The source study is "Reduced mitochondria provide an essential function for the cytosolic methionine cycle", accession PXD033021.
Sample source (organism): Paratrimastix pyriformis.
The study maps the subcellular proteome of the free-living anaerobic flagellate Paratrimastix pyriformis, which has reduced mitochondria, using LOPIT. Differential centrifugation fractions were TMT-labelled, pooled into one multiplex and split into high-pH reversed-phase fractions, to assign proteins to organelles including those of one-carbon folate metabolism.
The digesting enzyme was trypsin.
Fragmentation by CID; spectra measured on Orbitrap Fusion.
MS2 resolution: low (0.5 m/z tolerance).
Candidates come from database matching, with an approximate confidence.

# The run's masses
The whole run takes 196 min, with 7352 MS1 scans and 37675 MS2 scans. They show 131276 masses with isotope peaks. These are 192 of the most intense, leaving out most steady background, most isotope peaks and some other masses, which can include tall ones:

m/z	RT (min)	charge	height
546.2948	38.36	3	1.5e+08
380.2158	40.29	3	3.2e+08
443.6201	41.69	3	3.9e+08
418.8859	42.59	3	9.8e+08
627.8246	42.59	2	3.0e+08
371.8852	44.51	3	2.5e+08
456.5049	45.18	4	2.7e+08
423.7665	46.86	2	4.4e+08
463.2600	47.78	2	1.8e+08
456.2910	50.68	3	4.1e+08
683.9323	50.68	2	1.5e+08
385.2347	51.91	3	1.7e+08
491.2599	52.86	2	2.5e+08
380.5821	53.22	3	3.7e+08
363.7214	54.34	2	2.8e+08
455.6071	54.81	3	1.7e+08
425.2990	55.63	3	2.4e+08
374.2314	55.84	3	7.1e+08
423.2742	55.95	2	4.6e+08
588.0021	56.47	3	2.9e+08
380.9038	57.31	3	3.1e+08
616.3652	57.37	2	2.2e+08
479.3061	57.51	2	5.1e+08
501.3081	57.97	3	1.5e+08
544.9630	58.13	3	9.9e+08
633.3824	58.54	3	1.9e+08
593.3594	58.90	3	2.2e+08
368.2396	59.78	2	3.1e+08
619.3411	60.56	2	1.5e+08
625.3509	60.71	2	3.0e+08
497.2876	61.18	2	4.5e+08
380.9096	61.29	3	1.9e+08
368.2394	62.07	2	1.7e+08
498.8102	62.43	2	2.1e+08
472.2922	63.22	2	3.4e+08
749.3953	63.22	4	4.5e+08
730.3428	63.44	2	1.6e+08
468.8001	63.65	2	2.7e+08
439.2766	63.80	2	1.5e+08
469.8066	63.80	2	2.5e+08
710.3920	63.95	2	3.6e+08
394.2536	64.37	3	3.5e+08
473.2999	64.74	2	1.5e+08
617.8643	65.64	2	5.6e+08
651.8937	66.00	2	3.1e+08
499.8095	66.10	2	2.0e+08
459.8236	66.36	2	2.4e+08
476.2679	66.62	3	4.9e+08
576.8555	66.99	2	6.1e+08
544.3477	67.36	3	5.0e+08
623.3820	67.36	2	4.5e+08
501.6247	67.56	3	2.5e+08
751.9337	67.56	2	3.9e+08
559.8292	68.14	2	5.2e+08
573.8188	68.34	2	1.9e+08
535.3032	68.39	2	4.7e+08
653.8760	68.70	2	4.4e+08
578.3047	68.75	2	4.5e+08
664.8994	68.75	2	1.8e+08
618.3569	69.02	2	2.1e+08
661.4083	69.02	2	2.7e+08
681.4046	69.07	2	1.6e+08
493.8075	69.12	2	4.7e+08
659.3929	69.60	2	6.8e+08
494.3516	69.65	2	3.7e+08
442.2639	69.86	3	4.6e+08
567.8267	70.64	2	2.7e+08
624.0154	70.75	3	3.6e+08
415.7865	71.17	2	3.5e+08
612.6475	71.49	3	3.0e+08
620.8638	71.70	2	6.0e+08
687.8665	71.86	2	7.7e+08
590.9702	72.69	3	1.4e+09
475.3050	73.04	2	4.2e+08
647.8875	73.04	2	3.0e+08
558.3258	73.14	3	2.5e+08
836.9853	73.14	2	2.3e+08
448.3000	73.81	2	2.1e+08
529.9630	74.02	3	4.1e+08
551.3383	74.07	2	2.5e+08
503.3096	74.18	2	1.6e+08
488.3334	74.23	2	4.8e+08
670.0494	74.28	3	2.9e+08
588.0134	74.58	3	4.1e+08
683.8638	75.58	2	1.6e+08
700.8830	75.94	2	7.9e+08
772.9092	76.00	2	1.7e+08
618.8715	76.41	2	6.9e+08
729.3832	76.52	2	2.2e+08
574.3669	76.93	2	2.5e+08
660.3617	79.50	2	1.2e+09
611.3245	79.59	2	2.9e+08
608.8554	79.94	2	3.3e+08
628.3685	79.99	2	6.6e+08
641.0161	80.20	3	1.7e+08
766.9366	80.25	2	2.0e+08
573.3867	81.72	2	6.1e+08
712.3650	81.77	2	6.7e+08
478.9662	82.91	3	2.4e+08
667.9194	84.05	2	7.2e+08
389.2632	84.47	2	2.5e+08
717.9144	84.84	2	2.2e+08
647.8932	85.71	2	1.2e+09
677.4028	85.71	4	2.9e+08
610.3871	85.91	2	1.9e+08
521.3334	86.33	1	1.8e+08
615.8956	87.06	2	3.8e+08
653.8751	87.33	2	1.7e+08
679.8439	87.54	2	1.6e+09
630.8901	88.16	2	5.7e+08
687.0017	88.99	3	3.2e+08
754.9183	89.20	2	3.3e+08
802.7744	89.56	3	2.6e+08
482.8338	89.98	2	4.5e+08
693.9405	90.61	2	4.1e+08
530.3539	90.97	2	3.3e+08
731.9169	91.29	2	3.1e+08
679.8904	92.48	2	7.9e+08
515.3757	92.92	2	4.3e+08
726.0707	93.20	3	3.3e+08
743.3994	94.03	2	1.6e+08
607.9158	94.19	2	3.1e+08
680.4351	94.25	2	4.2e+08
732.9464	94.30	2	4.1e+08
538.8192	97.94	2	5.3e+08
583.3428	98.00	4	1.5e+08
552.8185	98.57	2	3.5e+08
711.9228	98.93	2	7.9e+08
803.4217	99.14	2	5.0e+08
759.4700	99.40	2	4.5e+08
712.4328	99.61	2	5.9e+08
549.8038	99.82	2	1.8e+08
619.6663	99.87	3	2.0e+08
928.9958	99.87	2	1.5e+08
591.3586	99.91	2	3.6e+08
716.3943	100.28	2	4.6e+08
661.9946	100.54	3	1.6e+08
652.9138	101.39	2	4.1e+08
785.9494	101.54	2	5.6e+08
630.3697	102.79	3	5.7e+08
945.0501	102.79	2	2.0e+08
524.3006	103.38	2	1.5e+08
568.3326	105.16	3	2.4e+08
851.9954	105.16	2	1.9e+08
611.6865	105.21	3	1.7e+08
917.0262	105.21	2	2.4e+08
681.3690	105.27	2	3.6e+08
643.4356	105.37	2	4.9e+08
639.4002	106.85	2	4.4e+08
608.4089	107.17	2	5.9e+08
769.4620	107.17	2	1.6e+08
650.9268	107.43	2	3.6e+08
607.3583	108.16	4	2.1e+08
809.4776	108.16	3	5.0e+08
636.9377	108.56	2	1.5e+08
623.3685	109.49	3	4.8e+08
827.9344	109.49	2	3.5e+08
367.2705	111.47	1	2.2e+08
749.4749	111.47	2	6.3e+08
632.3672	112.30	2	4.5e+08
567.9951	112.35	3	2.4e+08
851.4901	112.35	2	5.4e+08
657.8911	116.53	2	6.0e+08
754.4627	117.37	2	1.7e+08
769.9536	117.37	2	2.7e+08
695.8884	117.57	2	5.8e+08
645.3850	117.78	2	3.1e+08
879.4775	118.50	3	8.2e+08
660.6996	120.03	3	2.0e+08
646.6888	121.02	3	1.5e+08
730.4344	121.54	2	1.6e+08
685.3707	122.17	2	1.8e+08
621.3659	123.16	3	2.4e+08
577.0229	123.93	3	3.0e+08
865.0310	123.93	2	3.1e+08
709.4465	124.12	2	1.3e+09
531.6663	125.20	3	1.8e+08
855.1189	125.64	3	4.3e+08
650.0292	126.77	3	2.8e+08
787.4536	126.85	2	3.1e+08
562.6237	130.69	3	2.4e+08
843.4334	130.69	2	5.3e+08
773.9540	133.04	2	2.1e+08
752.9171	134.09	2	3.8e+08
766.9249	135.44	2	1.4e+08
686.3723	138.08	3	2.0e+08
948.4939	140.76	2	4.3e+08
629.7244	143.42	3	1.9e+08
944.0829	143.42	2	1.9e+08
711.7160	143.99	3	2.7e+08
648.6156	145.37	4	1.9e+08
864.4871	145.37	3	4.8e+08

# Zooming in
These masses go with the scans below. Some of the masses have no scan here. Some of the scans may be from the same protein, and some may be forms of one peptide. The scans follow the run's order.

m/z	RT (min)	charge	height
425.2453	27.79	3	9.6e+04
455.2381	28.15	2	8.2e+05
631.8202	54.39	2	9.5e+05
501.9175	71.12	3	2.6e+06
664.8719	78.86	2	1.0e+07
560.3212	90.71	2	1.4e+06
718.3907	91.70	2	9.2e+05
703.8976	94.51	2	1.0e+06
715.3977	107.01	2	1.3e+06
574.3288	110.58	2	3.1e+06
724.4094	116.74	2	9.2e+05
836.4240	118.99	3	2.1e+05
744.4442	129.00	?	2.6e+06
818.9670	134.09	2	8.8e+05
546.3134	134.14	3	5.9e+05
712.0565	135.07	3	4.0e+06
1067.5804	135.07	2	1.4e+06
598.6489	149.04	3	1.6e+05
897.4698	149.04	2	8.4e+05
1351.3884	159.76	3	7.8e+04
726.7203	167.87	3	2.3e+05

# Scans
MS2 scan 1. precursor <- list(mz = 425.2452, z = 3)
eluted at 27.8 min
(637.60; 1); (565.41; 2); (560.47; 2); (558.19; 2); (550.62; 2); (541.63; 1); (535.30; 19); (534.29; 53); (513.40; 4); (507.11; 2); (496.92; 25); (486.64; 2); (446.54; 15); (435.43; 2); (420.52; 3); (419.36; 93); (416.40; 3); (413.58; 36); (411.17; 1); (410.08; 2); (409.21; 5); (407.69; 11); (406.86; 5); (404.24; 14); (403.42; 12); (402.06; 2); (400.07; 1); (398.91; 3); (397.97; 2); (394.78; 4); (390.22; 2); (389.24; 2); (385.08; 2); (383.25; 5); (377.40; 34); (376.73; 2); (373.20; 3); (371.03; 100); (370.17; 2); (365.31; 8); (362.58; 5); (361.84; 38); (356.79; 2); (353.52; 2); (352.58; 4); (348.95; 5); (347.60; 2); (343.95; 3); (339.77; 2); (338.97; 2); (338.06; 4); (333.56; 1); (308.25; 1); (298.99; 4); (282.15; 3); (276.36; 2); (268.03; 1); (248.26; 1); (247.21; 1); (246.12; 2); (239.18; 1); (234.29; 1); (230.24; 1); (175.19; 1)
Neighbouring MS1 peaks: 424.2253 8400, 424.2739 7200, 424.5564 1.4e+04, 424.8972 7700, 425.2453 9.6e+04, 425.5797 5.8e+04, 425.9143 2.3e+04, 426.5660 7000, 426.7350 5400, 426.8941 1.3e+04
Matched peaks: {"534.29": "y4", "446.54": "y5²⁺ +K(tmt)", "496.92": "y6²⁺ +T", "565.41": "y7²⁺ +H", "377.40": "y7³⁺", "282.15": "b3 +GSH", "383.25": "b4 +T", "371.03": "b5²⁺ +K(tmt)", "361.84": "b5-H2O²⁺", "535.30": "y4 iso1"}
Candidate: GSHTK(tmt)PYVR
Posterior probability: 95%

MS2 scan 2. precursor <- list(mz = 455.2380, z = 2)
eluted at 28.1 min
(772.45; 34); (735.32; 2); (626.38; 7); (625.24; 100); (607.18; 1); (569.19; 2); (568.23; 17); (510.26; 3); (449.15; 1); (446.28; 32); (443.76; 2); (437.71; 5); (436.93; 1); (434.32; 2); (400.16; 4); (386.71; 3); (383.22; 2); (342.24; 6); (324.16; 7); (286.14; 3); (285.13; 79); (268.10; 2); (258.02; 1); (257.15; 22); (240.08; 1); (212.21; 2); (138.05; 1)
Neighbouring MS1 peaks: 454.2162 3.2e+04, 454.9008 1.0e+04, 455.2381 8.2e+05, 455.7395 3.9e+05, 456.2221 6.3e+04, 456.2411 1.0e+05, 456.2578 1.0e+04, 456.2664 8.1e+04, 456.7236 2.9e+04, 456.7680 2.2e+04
Matched peaks: {"400.16": "y4", "568.23": "y6 +PA", "625.24": "y7 +G", "772.45": "y8 +F", "386.71": "y8²⁺", "285.13": "b2 +HF", "342.24": "b3 +G", "510.26": "b5 +PA", "735.32": "b8 +PGA", "324.16": "b3-H2O", "257.15": "a2", "446.28": "precursor-H2O²⁺", "569.19": "y6 iso1", "626.38": "y7 iso1"}
Candidate: HFGPAPGAR
Posterior probability: 99%

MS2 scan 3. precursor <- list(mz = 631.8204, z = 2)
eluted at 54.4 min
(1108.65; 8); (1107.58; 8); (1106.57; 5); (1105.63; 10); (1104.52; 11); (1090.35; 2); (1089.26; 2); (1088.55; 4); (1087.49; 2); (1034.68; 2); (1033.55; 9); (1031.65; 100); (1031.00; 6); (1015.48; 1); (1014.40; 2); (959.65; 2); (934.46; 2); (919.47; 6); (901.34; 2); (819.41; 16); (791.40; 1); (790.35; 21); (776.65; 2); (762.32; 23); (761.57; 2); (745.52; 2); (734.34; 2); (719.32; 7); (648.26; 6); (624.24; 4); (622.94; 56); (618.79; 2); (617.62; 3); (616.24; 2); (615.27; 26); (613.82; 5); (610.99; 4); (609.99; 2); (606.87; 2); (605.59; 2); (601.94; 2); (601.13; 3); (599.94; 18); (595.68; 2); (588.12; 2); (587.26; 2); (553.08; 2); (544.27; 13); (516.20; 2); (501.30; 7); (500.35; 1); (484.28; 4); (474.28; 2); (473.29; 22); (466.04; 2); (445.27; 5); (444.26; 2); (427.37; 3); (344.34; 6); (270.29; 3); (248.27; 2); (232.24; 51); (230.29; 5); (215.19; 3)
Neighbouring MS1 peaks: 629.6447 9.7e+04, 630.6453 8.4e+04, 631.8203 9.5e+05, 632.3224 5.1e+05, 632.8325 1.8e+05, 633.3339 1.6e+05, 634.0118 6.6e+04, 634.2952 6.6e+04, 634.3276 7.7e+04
Matched peaks: {"232.24": "y2 +GR", "501.30": "y5 +GPD", "648.26": "y6 +F", "719.32": "y7 +A", "790.35": "y8 +A", "919.47": "y9 +E", "344.34": "b1 +(tmt)-N", "473.29": "b2 +E", "544.27": "b3 +A", "615.27": "b4 +A", "762.32": "b5 +F", "819.41": "b6 +G", "1031.65": "b8 +PD", "1088.55": "b9 +G", "215.19": "y2-NH3", "484.28": "y5-NH3", "1014.40": "b8-NH3", "445.27": "a2", "587.26": "a4", "622.94": "precursor-H2O²⁺", "474.28": "b2 iso1", "616.24": "b4 iso1", "791.40": "y8 iso1", "1015.48": "b8-NH3 iso1"}
Candidate: (tmt)-NEAAFGPDGR
Posterior probability: 99%

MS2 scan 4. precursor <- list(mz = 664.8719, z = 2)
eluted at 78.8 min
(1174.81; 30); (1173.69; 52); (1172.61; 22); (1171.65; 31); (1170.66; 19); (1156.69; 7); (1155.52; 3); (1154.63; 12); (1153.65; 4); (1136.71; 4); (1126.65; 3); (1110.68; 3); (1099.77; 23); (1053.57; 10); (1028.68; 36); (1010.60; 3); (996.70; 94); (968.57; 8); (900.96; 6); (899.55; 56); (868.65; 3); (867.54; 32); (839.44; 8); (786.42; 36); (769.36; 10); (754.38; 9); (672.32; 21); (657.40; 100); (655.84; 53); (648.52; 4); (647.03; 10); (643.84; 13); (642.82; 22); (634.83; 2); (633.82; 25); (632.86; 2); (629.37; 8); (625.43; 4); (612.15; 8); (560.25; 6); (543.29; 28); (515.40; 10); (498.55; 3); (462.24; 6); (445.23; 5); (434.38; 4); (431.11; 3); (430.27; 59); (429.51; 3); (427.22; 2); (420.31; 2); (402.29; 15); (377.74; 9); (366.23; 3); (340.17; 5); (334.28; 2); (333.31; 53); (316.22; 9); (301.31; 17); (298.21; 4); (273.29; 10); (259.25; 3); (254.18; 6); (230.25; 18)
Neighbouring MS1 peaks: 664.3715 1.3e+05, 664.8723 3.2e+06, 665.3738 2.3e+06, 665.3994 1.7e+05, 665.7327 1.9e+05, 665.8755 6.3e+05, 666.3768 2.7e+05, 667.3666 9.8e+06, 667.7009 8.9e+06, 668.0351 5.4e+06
Matched peaks: {"333.31": "y3 +GTR", "462.24": "y4 +E", "672.32": "y6 +PL", "786.42": "y7 +N", "899.55": "y8 +I", "1028.68": "y9 +E", "301.31": "b1 +(tmt)-A", "430.27": "b2 +E", "543.29": "b3 +I", "657.40": "b4 +N", "754.38": "b5 +P", "867.54": "b6 +L", "996.70": "b7 +E", "1053.57": "b8 +G", "1154.63": "b9 +T", "259.25": "y2-NH3", "316.22": "y3-NH3", "445.23": "y4-NH3", "769.36": "y7-NH3", "1010.60": "y9-H2O", "1136.71": "b9-H2O", "273.29": "a1", "402.29": "a2", "515.40": "a3", "629.37": "a4", "968.57": "a7", "1126.65": "a9", "655.84": "precursor-H2O²⁺", "431.11": "b2 iso1", "868.65": "b6 iso1", "1155.52": "b9 iso1"}
Candidate: (tmt)-AEINPLEGTR
Posterior probability: 99%

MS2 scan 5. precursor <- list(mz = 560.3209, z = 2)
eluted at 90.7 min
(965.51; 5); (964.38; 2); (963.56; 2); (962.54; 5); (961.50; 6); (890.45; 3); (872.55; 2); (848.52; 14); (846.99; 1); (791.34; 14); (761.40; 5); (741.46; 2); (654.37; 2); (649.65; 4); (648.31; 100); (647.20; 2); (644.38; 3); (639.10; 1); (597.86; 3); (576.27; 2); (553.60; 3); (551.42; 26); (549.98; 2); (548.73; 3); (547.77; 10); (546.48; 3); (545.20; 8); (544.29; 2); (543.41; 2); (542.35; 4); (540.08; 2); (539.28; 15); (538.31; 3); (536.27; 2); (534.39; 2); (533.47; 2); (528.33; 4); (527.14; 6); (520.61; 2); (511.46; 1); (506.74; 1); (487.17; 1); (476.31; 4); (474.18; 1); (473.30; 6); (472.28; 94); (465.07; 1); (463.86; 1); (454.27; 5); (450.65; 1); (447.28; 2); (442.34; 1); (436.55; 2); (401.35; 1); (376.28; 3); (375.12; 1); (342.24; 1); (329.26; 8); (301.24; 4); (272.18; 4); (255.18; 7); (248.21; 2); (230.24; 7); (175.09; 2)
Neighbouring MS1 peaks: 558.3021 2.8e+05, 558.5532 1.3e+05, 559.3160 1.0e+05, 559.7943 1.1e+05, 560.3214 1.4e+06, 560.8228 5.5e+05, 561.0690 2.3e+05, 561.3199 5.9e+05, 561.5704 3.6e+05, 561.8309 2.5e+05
Matched peaks: {"272.18": "y2 +PR", "472.28": "y4 +LS", "644.38": "y6 +GD", "791.34": "y7 +F", "329.26": "b1 +(tmt)-V", "476.31": "b2 +F", "648.31": "b4 +GD", "761.40": "b5 +L", "848.52": "b6 +S", "255.18": "y2-NH3", "454.27": "y4-H2O", "301.24": "a1", "551.42": "precursor-H2O²⁺", "473.30": "y4 iso1"}
Candidate: (tmt)-VFGDLSPR
Posterior probability: 99%

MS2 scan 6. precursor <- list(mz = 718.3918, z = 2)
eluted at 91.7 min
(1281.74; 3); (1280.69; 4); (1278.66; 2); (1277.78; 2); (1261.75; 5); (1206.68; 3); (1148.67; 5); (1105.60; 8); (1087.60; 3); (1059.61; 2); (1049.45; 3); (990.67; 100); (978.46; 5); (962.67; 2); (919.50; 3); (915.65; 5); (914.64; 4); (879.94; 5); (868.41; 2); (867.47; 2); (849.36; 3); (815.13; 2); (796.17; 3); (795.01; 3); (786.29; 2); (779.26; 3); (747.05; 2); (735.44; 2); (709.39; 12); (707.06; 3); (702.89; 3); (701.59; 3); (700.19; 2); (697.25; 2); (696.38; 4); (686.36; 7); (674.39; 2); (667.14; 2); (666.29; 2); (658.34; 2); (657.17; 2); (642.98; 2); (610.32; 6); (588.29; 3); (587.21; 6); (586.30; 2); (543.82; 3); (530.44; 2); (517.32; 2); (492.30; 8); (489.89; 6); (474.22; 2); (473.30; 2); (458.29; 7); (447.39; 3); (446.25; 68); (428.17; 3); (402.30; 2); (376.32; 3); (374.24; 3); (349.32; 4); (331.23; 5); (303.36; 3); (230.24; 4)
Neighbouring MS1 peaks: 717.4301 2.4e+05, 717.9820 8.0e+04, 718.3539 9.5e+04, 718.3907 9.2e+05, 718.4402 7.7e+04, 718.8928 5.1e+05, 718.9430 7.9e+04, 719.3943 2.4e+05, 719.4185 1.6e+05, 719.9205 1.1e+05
Matched peaks: {"458.29": "y4", "919.50": "y8", "990.67": "y9 +A", "1105.60": "y10 +D", "331.23": "b1 +(tmt)-T", "446.25": "b2 +D", "517.32": "b3 +A", "588.29": "b4 +A", "735.44": "b5 +F", "849.36": "b6 +N", "978.46": "b7 +E", "1049.45": "b8 +A", "1148.67": "b9 +V", "1261.75": "b10 +L", "1087.60": "y10-H2O", "428.17": "b2-H2O", "303.36": "a1", "709.39": "precursor-H2O²⁺", "447.39": "b2 iso1"}
Candidate: (tmt)-TDAAFNEAVLR
Posterior probability: 99%

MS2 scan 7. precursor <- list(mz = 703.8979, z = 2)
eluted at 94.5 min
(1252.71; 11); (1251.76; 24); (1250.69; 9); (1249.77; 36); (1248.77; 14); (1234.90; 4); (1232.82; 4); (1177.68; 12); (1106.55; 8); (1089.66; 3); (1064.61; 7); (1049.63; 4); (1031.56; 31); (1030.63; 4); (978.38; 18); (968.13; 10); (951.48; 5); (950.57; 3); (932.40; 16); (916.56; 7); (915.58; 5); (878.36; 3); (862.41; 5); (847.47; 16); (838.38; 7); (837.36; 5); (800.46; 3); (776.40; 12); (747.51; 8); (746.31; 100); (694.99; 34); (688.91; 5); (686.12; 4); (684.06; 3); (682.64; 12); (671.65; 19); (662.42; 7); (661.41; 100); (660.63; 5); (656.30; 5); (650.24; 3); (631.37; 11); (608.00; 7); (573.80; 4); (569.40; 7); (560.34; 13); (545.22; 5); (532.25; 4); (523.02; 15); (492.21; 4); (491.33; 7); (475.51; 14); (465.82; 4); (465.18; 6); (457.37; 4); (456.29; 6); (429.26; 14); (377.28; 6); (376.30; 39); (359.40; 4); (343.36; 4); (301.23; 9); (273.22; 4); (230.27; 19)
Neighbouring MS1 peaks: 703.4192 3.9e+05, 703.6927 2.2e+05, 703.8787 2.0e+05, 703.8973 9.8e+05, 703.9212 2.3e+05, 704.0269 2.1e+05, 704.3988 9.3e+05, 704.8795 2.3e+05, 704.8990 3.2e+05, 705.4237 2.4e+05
Matched peaks: {"376.30": "y1 +K(tmt)", "475.51": "y2 +V", "661.41": "y3 +W", "776.40": "y4 +D", "847.47": "y5 +A", "978.38": "y6 +M", "1106.55": "y7 +Q", "301.23": "b1 +(tmt)-A", "429.26": "b2 +Q", "560.34": "b3 +M", "631.37": "b4 +A", "746.31": "b5 +D", "932.40": "b6 +W", "1031.56": "b7 +V", "273.22": "a1", "532.25": "a3", "694.99": "precursor-H2O²⁺", "377.28": "y1 iso1", "662.42": "y3 iso1"}
Candidate: (tmt)-AQMADWVK(tmt)
Posterior probability: 99%

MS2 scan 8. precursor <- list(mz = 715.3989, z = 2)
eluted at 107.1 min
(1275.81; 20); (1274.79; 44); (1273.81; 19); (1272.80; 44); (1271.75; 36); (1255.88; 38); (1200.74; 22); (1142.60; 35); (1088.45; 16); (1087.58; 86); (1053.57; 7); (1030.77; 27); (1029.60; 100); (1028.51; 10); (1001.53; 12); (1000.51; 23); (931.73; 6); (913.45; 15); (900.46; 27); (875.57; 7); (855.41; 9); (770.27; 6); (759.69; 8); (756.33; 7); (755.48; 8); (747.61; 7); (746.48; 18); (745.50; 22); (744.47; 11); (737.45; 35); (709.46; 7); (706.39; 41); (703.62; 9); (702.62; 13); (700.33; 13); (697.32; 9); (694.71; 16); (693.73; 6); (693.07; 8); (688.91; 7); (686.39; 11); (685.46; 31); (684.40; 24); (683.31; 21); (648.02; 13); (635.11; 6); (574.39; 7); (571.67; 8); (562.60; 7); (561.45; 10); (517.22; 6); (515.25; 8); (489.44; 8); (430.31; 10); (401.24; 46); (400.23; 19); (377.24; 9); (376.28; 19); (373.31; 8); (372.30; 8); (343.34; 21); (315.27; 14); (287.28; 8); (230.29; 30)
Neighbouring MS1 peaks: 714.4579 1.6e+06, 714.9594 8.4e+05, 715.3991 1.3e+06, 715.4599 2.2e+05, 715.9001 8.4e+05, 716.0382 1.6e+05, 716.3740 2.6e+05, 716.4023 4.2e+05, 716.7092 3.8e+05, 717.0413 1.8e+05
Matched peaks: {"401.24": "y3 +LLR", "913.45": "y7", "1000.51": "y8 +S", "1087.58": "y9 +S", "343.34": "b1 +(tmt)-I", "430.31": "b2 +S", "517.22": "b3 +S", "574.39": "b4 +G", "737.45": "b5 +Y", "900.46": "b6 +Y", "1029.60": "b7 +E", "1142.60": "b8 +L", "1255.88": "b9 +L", "315.27": "a1", "489.44": "a3", "709.46": "a5", "706.39": "precursor-H2O²⁺", "1001.53": "y8 iso1", "1030.77": "b7 iso1", "1088.45": "y9 iso1"}
Candidate: (tmt)-ISSGYYELLR
Posterior probability: 99%

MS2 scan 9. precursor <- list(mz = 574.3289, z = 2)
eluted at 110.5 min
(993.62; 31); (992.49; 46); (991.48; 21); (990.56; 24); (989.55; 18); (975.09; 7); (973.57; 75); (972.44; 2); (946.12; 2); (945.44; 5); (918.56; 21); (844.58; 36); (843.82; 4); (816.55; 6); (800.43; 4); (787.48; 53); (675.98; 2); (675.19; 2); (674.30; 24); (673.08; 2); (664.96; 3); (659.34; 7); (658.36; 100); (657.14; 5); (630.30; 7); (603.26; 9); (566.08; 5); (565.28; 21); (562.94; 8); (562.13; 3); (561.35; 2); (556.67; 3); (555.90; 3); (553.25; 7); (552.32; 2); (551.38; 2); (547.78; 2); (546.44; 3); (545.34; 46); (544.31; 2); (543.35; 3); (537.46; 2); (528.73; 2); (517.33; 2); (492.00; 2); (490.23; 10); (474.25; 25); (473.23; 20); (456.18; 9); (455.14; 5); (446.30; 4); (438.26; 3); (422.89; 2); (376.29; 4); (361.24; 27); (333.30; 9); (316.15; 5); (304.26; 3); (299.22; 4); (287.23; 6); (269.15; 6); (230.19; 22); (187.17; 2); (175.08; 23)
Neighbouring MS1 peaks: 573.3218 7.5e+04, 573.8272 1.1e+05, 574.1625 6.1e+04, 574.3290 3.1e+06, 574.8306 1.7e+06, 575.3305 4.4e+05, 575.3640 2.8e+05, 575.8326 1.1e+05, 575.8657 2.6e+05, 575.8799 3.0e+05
Matched peaks: {"175.08": "y1 +R", "304.26": "y2 +E", "490.23": "y3 +W", "603.26": "y4 +I", "674.30": "y5 +A", "787.48": "y6 +L", "361.24": "b1 +(tmt)-M", "474.25": "b2 +L", "545.34": "b3 +A", "658.36": "b4 +I", "844.58": "b5 +W", "973.57": "b6 +E", "473.23": "y3-NH3", "456.18": "b2-H2O", "333.30": "a1", "446.30": "a2", "517.33": "a3", "816.55": "a5", "565.28": "precursor-H2O²⁺", "546.44": "b3 iso1", "659.34": "b4 iso1", "675.19": "y5 iso1"}
Candidate: (tmt)-MLAIWER
Posterior probability: 99%

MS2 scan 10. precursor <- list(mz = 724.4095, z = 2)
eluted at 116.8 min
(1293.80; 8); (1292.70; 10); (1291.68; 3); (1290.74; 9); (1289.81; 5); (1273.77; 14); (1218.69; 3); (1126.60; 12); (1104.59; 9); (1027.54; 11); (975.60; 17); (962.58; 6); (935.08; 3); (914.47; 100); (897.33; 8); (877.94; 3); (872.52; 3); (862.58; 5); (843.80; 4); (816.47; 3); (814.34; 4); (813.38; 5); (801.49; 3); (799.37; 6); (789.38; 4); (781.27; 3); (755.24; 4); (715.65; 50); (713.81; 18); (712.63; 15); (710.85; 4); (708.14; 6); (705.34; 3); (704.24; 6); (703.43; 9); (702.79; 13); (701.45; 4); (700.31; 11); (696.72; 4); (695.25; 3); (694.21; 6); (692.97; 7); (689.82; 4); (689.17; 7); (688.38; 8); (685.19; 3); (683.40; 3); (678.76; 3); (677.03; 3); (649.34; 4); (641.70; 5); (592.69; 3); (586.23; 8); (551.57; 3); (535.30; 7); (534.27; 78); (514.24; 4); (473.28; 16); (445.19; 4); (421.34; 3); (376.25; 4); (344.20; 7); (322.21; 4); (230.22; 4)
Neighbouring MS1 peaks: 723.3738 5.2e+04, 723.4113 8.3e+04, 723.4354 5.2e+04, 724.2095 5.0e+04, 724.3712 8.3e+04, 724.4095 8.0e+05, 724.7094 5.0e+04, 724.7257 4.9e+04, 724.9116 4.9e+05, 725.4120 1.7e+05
Matched peaks: {"322.21": "y2 +FR", "421.34": "y3 +V", "534.27": "y4 +L", "649.34": "y5 +D", "862.58": "y7 +NV", "975.60": "y8 +L", "1104.59": "y9 +E", "344.20": "b1 +(tmt)-N", "473.28": "b2 +E", "586.23": "b3 +L", "700.31": "b4 +N", "799.37": "b5 +V", "914.47": "b6 +D", "1027.54": "b7 +L", "1126.60": "b8 +V", "1273.77": "b9 +F", "683.40": "b4-NH3", "445.19": "a2", "715.65": "precursor-H2O²⁺", "535.30": "y4 iso1", "701.45": "b4 iso1"}
Candidate: (tmt)-NELNVDLVFR
Posterior probability: 99%

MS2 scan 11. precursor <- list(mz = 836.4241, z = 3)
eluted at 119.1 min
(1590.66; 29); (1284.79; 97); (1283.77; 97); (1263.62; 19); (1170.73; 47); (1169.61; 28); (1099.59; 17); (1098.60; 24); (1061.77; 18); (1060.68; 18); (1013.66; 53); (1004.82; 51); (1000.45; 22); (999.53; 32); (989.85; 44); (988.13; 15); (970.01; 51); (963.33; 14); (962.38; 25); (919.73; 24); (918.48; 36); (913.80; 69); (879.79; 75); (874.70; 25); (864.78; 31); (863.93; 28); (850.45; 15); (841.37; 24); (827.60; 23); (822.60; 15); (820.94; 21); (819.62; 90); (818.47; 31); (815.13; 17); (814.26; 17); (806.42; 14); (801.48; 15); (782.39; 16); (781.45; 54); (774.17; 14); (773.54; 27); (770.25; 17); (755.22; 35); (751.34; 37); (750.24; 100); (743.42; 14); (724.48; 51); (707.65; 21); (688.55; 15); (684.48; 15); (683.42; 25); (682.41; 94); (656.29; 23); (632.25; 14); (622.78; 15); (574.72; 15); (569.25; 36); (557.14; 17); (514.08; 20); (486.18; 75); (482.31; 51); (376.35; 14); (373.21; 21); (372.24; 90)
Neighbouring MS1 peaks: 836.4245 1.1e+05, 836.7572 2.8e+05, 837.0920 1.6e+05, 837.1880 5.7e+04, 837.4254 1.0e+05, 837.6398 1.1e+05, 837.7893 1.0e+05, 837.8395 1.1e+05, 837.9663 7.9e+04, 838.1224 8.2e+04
Matched peaks: {"482.31": "y4", "569.25": "y5 +S", "682.41": "y6 +L", "781.45": "y7 +V", "918.48": "y8 +H", "622.78": "y12²⁺", "773.54": "y14²⁺ +WD", "879.79": "y16²⁺ +PD", "707.65": "y19³⁺ +C(cam)SD", "750.24": "b5", "962.38": "b7 +PD", "574.72": "b8²⁺ +W", "1263.62": "b9 +D", "632.25": "b9²⁺", "724.48": "b11²⁺ +LA", "863.93": "b14²⁺ +AAH", "913.80": "b15²⁺ +V", "970.01": "b16²⁺ +L", "1013.66": "b17²⁺ +S", "1060.68": "y19²⁺ or y10", "683.42": "y6 iso1", "751.34": "b5 iso1", "782.39": "y7 iso1", "963.33": "b7 iso1"}
Candidate: (tmt)-SAC(cam)SDPDWDLAAAHVLSPPLR
Posterior probability: 99%

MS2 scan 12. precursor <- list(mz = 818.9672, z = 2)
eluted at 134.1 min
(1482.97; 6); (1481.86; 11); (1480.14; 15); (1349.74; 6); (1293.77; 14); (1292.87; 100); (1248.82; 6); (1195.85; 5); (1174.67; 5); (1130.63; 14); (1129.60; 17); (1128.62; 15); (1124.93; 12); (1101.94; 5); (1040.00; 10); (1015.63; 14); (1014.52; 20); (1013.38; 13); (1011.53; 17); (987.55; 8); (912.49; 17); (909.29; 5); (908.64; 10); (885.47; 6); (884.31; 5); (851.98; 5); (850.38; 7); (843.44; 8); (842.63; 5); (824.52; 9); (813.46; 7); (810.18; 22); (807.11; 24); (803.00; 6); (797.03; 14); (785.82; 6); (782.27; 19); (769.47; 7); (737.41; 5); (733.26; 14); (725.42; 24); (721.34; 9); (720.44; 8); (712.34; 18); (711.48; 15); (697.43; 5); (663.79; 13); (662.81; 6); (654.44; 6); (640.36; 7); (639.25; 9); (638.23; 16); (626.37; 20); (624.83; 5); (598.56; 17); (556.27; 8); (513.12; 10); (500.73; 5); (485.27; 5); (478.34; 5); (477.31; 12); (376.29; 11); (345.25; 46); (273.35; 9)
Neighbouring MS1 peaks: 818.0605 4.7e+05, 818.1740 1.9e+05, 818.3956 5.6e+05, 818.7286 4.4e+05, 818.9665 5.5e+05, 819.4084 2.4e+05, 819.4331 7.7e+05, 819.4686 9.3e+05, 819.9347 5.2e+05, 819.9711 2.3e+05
Matched peaks: {"813.46": "y6", "912.49": "y7 +V", "1011.53": "y8 +V", "598.56": "y10²⁺ +AL", "1292.87": "y11 +P", "345.25": "b1 +(tmt)-D", "626.37": "b4 +PAL", "725.42": "b5 +V", "824.52": "b6 +V", "987.55": "b7 +Y", "1248.82": "b9 +NF", "1349.74": "b10 +T", "485.27": "a3", "697.43": "a5", "810.18": "precursor-H2O²⁺", "1293.77": "y11 iso1"}
Candidate: (tmt)-DPALVVYNFTIR
Posterior probability: 99%

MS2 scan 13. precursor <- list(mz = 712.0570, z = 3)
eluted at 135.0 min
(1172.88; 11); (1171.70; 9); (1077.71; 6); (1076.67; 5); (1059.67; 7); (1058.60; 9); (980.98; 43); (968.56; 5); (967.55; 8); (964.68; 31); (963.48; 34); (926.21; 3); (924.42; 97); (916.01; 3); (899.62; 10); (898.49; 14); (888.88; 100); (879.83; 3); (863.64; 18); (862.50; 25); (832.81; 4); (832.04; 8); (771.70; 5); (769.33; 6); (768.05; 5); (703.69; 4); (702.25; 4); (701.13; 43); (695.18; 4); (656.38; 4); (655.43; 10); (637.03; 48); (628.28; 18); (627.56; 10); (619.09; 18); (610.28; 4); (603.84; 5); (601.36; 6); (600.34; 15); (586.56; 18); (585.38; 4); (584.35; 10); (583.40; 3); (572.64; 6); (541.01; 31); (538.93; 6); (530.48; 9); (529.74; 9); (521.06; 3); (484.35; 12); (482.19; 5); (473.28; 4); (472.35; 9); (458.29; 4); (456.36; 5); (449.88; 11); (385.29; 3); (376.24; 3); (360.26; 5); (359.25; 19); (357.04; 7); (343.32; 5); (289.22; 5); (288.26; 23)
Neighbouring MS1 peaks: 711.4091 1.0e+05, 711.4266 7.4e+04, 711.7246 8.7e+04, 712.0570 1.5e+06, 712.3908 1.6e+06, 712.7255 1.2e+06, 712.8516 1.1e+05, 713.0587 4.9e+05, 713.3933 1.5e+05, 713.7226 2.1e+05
Matched peaks: {"288.26": "y2 +LR", "359.25": "y3 +A", "472.35": "y4 +L", "600.34": "y5 +Q", "862.50": "y7 +FD", "963.48": "y8 +T", "482.19": "y8²⁺", "1076.67": "y9 +I", "538.93": "y9²⁺", "619.09": "y10²⁺ +C(cam)", "343.32": "b1 +(tmt)-I", "456.36": "b2 +I", "584.35": "b3 +Q", "655.43": "b4 +A", "769.33": "b6 +GG", "898.49": "b7 +E", "449.88": "b7²⁺", "529.74": "b8²⁺ +C(cam)", "1171.70": "b9 +I", "586.56": "b9²⁺", "637.03": "b10²⁺ +T", "768.05": "b12²⁺ +FD", "832.04": "b13²⁺ +Q", "888.88": "b14²⁺ +L", "924.42": "b15²⁺ +A", "980.98": "b16²⁺ +L", "583.40": "y5-NH3", "628.28": "b10-H2O²⁺ or b10-NH3²⁺", "1058.60": "b8 or y9-H2O", "360.26": "y3 iso1", "585.38": "b3 iso1", "601.36": "y5 iso1", "656.38": "b4 iso1", "899.62": "b7 iso1"}
Candidate: (tmt)-IIQAGGEC(cam)ITFDQLALR
Posterior probability: 99%

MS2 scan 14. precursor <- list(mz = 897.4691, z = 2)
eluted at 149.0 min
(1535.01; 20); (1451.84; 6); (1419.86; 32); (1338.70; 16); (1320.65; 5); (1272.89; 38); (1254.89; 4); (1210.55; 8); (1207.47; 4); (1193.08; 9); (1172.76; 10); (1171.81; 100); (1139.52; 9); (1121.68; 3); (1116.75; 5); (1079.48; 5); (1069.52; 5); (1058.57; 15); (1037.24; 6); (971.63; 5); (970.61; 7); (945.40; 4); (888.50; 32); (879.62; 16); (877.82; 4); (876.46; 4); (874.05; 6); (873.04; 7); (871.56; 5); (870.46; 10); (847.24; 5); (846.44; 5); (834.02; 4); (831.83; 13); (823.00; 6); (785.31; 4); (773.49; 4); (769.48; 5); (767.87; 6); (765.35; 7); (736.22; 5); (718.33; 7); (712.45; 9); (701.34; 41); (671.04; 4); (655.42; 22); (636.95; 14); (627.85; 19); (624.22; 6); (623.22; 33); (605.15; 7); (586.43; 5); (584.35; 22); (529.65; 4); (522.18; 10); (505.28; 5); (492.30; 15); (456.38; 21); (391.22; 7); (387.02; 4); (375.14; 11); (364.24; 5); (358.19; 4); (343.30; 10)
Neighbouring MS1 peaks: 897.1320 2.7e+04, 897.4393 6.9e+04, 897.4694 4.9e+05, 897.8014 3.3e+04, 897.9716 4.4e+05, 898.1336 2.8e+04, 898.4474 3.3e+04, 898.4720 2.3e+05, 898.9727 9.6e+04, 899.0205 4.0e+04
Compared with scan 13, the neutral mass is about 340.23 Da lighter. The peaks in common include that scan's b1, b2, b3, b4, b6 and b9. Moved by the same mass: scan 13's y7 to 522.18 (y4 here), y8 to 623.22 (y5 here), y9 to 736.22 (y6 here).
Matched peaks: {"375.14": "y3 +DQL", "522.18": "y4 +F", "623.22": "y5 +T", "736.22": "y6 +I", "1139.52": "y10", "1210.55": "y11 +A", "1338.70": "y12 +Q", "1451.84": "y13 +I", "343.30": "b1 +(tmt)-I", "456.38": "b2 +I", "584.35": "b3 +Q", "655.42": "b4 +A", "712.45": "b5 +G", "769.48": "b6 +G", "1058.57": "b8 +EC(cam)", "1171.81": "b9 +I", "1272.89": "b10 +T", "1419.86": "b11 +F", "1535.01": "b12 +D", "358.19": "y3-NH3", "505.28": "y4-NH3", "718.33": "y6-H2O", "1320.65": "y12-H2O", "870.46": "a7", "888.50": "precursor-H2O²⁺", "624.22": "y5 iso1", "1172.76": "b9 iso1"}
Candidate: (tmt)-IIQAGGEC(cam)ITFDQL
Posterior probability: 99%

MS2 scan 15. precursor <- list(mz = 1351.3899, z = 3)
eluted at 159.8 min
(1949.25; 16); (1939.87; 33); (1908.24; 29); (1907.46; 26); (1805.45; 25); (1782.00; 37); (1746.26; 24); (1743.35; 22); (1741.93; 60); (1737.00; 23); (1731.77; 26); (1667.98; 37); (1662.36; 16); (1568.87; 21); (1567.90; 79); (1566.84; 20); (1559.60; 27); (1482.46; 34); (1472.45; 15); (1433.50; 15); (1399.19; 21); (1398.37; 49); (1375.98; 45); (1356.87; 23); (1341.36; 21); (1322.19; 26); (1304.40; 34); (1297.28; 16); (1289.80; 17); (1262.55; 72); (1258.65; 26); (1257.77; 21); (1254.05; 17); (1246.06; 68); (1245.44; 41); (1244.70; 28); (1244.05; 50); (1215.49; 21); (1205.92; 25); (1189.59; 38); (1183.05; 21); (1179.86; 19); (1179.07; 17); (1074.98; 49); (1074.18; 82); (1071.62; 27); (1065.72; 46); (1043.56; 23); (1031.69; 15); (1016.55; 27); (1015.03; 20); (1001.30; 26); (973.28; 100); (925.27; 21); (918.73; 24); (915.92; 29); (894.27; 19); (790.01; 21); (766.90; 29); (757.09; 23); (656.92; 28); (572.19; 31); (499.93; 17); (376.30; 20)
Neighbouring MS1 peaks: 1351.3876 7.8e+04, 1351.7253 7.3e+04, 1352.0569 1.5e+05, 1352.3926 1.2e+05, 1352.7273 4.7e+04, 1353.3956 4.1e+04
Matched peaks: {"1071.62": "y10", "1257.77": "y11 +W", "1566.84": "y14 +PIV", "1667.98": "y28²⁺", "1031.69": "b7", "1179.86": "b17²⁺", "1244.05": "b18²⁺ +Q", "1398.37": "b21²⁺ +PIV", "1805.45": "b28²⁺", "1939.87": "b31²⁺ +PGN", "1482.46": "b22-H2O²⁺", "1356.87": "b10 or y12"}
Candidate: (tmt)-LLDFALENPNK(tmt)DDSDIVQPIVWNTVTVNPGNR
Posterior probability: 90%

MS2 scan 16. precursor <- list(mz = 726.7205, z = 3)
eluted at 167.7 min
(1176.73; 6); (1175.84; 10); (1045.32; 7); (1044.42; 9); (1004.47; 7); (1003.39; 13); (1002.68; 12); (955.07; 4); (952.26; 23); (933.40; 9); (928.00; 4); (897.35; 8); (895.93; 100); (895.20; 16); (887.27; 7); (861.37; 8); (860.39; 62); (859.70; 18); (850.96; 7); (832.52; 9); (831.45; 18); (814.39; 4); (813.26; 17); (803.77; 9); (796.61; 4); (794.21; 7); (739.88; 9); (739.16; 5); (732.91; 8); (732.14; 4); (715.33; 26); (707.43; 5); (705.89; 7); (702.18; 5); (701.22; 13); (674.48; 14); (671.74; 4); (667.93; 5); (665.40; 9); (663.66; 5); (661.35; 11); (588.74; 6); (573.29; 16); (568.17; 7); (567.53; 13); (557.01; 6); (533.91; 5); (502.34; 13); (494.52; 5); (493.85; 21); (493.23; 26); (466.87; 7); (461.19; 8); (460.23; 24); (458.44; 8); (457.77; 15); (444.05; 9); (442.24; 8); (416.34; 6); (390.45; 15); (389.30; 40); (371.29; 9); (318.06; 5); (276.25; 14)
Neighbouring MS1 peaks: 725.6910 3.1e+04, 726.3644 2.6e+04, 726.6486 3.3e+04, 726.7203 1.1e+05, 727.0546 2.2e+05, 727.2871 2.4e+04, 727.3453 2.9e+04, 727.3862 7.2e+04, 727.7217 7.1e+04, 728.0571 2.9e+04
Matched peaks: {"276.25": "y2 +TR", "389.30": "y3 +L", "460.23": "y4 +A", "573.29": "y5 +L", "701.22": "y6 +Q", "1044.42": "y9 +DDL", "674.48": "y12²⁺ +TAM", "661.35": "b4", "831.45": "b6 +AV", "1003.39": "b8 +TA", "803.77": "b13²⁺", "860.39": "b14²⁺ +L", "952.26": "b16²⁺ +AL", "1002.68": "b17²⁺ +T", "442.24": "y4-H2O", "796.61": "y7-H2O", "665.40": "y12-H2O²⁺", "850.96": "b14-H2O²⁺", "895.93": "y16²⁺ or b15²⁺", "461.19": "y4 iso1", "702.18": "y6 iso1", "832.52": "b6 iso1", "1004.47": "b8 iso1", "1045.32": "y9 iso1"}
Candidate: (tmt)-ASSWAVTAMDDLQLALTR
Posterior probability: 99%

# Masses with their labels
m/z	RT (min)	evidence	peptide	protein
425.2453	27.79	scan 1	GSHTK(tmt)PYVR	60S ribosomal protein L18-2 (A0ABQ8UIS3)
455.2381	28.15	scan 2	HFGPAPGAR	60S ribosomal protein L18-2 (A0ABQ8UIS3)
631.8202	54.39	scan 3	(tmt)-NEAAFGPDGR	Uncharacterized protein (A0ABQ8USZ1)
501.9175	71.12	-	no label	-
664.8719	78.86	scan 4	(tmt)-AEINPLEGTR	dihydropyrimidinase (A0ABQ8UQ69)
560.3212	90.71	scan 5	(tmt)-VFGDLSPR	Uncharacterized protein (A0ABQ8USZ1)
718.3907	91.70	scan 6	(tmt)-TDAAFNEAVLR	60S ribosomal protein L18-2 (A0ABQ8UIS3)
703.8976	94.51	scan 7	(tmt)-AQMADWVK(tmt)	Cilia- and flagella-associated protein 43 (A0ABQ8UL20)
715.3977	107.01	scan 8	(tmt)-ISSGYYELLR	Cilia- and flagella-associated protein 43 (A0ABQ8UL20)
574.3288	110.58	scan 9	(tmt)-MLAIWER	dihydropyrimidinase (A0ABQ8UQ69)
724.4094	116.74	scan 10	(tmt)-NELNVDLVFR	Cilia- and flagella-associated protein 43 (A0ABQ8UL20)
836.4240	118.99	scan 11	(tmt)-SAC(cam)SDPDWDLAAAHVLSPPLR	dihydropyrimidinase (A0ABQ8UQ69)
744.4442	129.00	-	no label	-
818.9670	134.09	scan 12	(tmt)-DPALVVYNFTIR	Cilia- and flagella-associated protein 43 (A0ABQ8UL20)
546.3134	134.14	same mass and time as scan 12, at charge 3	(tmt)-DPALVVYNFTIR	Cilia- and flagella-associated protein 43 (A0ABQ8UL20)
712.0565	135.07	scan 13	(tmt)-IIQAGGEC(cam)ITFDQLALR	60S ribosomal protein L18-2 (A0ABQ8UIS3)
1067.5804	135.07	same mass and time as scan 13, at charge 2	(tmt)-IIQAGGEC(cam)ITFDQLALR	60S ribosomal protein L18-2 (A0ABQ8UIS3)
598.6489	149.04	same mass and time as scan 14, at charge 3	(tmt)-IIQAGGEC(cam)ITFDQL	60S ribosomal protein L18-2 (A0ABQ8UIS3)
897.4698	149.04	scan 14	(tmt)-IIQAGGEC(cam)ITFDQL	60S ribosomal protein L18-2 (A0ABQ8UIS3)
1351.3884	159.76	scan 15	(tmt)-LLDFALENPNK(tmt)DDSDIVQPIVWNTVTVNPGNR	Cilia- and flagella-associated protein 43 (A0ABQ8UL20)
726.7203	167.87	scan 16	(tmt)-ASSWAVTAMDDLQLALTR	Uncharacterized protein (A0ABQ8USZ1)

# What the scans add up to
- Scans 1, 2, 6, 13 and 14: 5 peptides of 60S ribosomal protein L18-2 (PAPYR_6502, A0ABQ8UIS3). These scans cover residues 117-127, 189-205 and 227-244 of its 304 residues.
- Scans 3, 5 and 16: 3 peptides of Uncharacterized protein (PAPYR_1760, A0ABQ8USZ1). These scans cover residues 701-718, 1165-1174 and 1618-1625 of its 2083 residues.
- Scans 4, 9 and 11: 3 peptides of dihydropyrimidinase (PAPYR_3271, A0ABQ8UQ69). These scans cover residues 327-347, 400-406 and 467-476 of its 539 residues.
- Scans 7, 8, 10, 12 and 15: 5 peptides of Cilia- and flagella-associated protein 43 (PAPYR_3957, A0ABQ8UL20). These scans cover residues 80-111, 858-867, 942-953, 1324-1331 and 1652-1661 of its 1936 residues.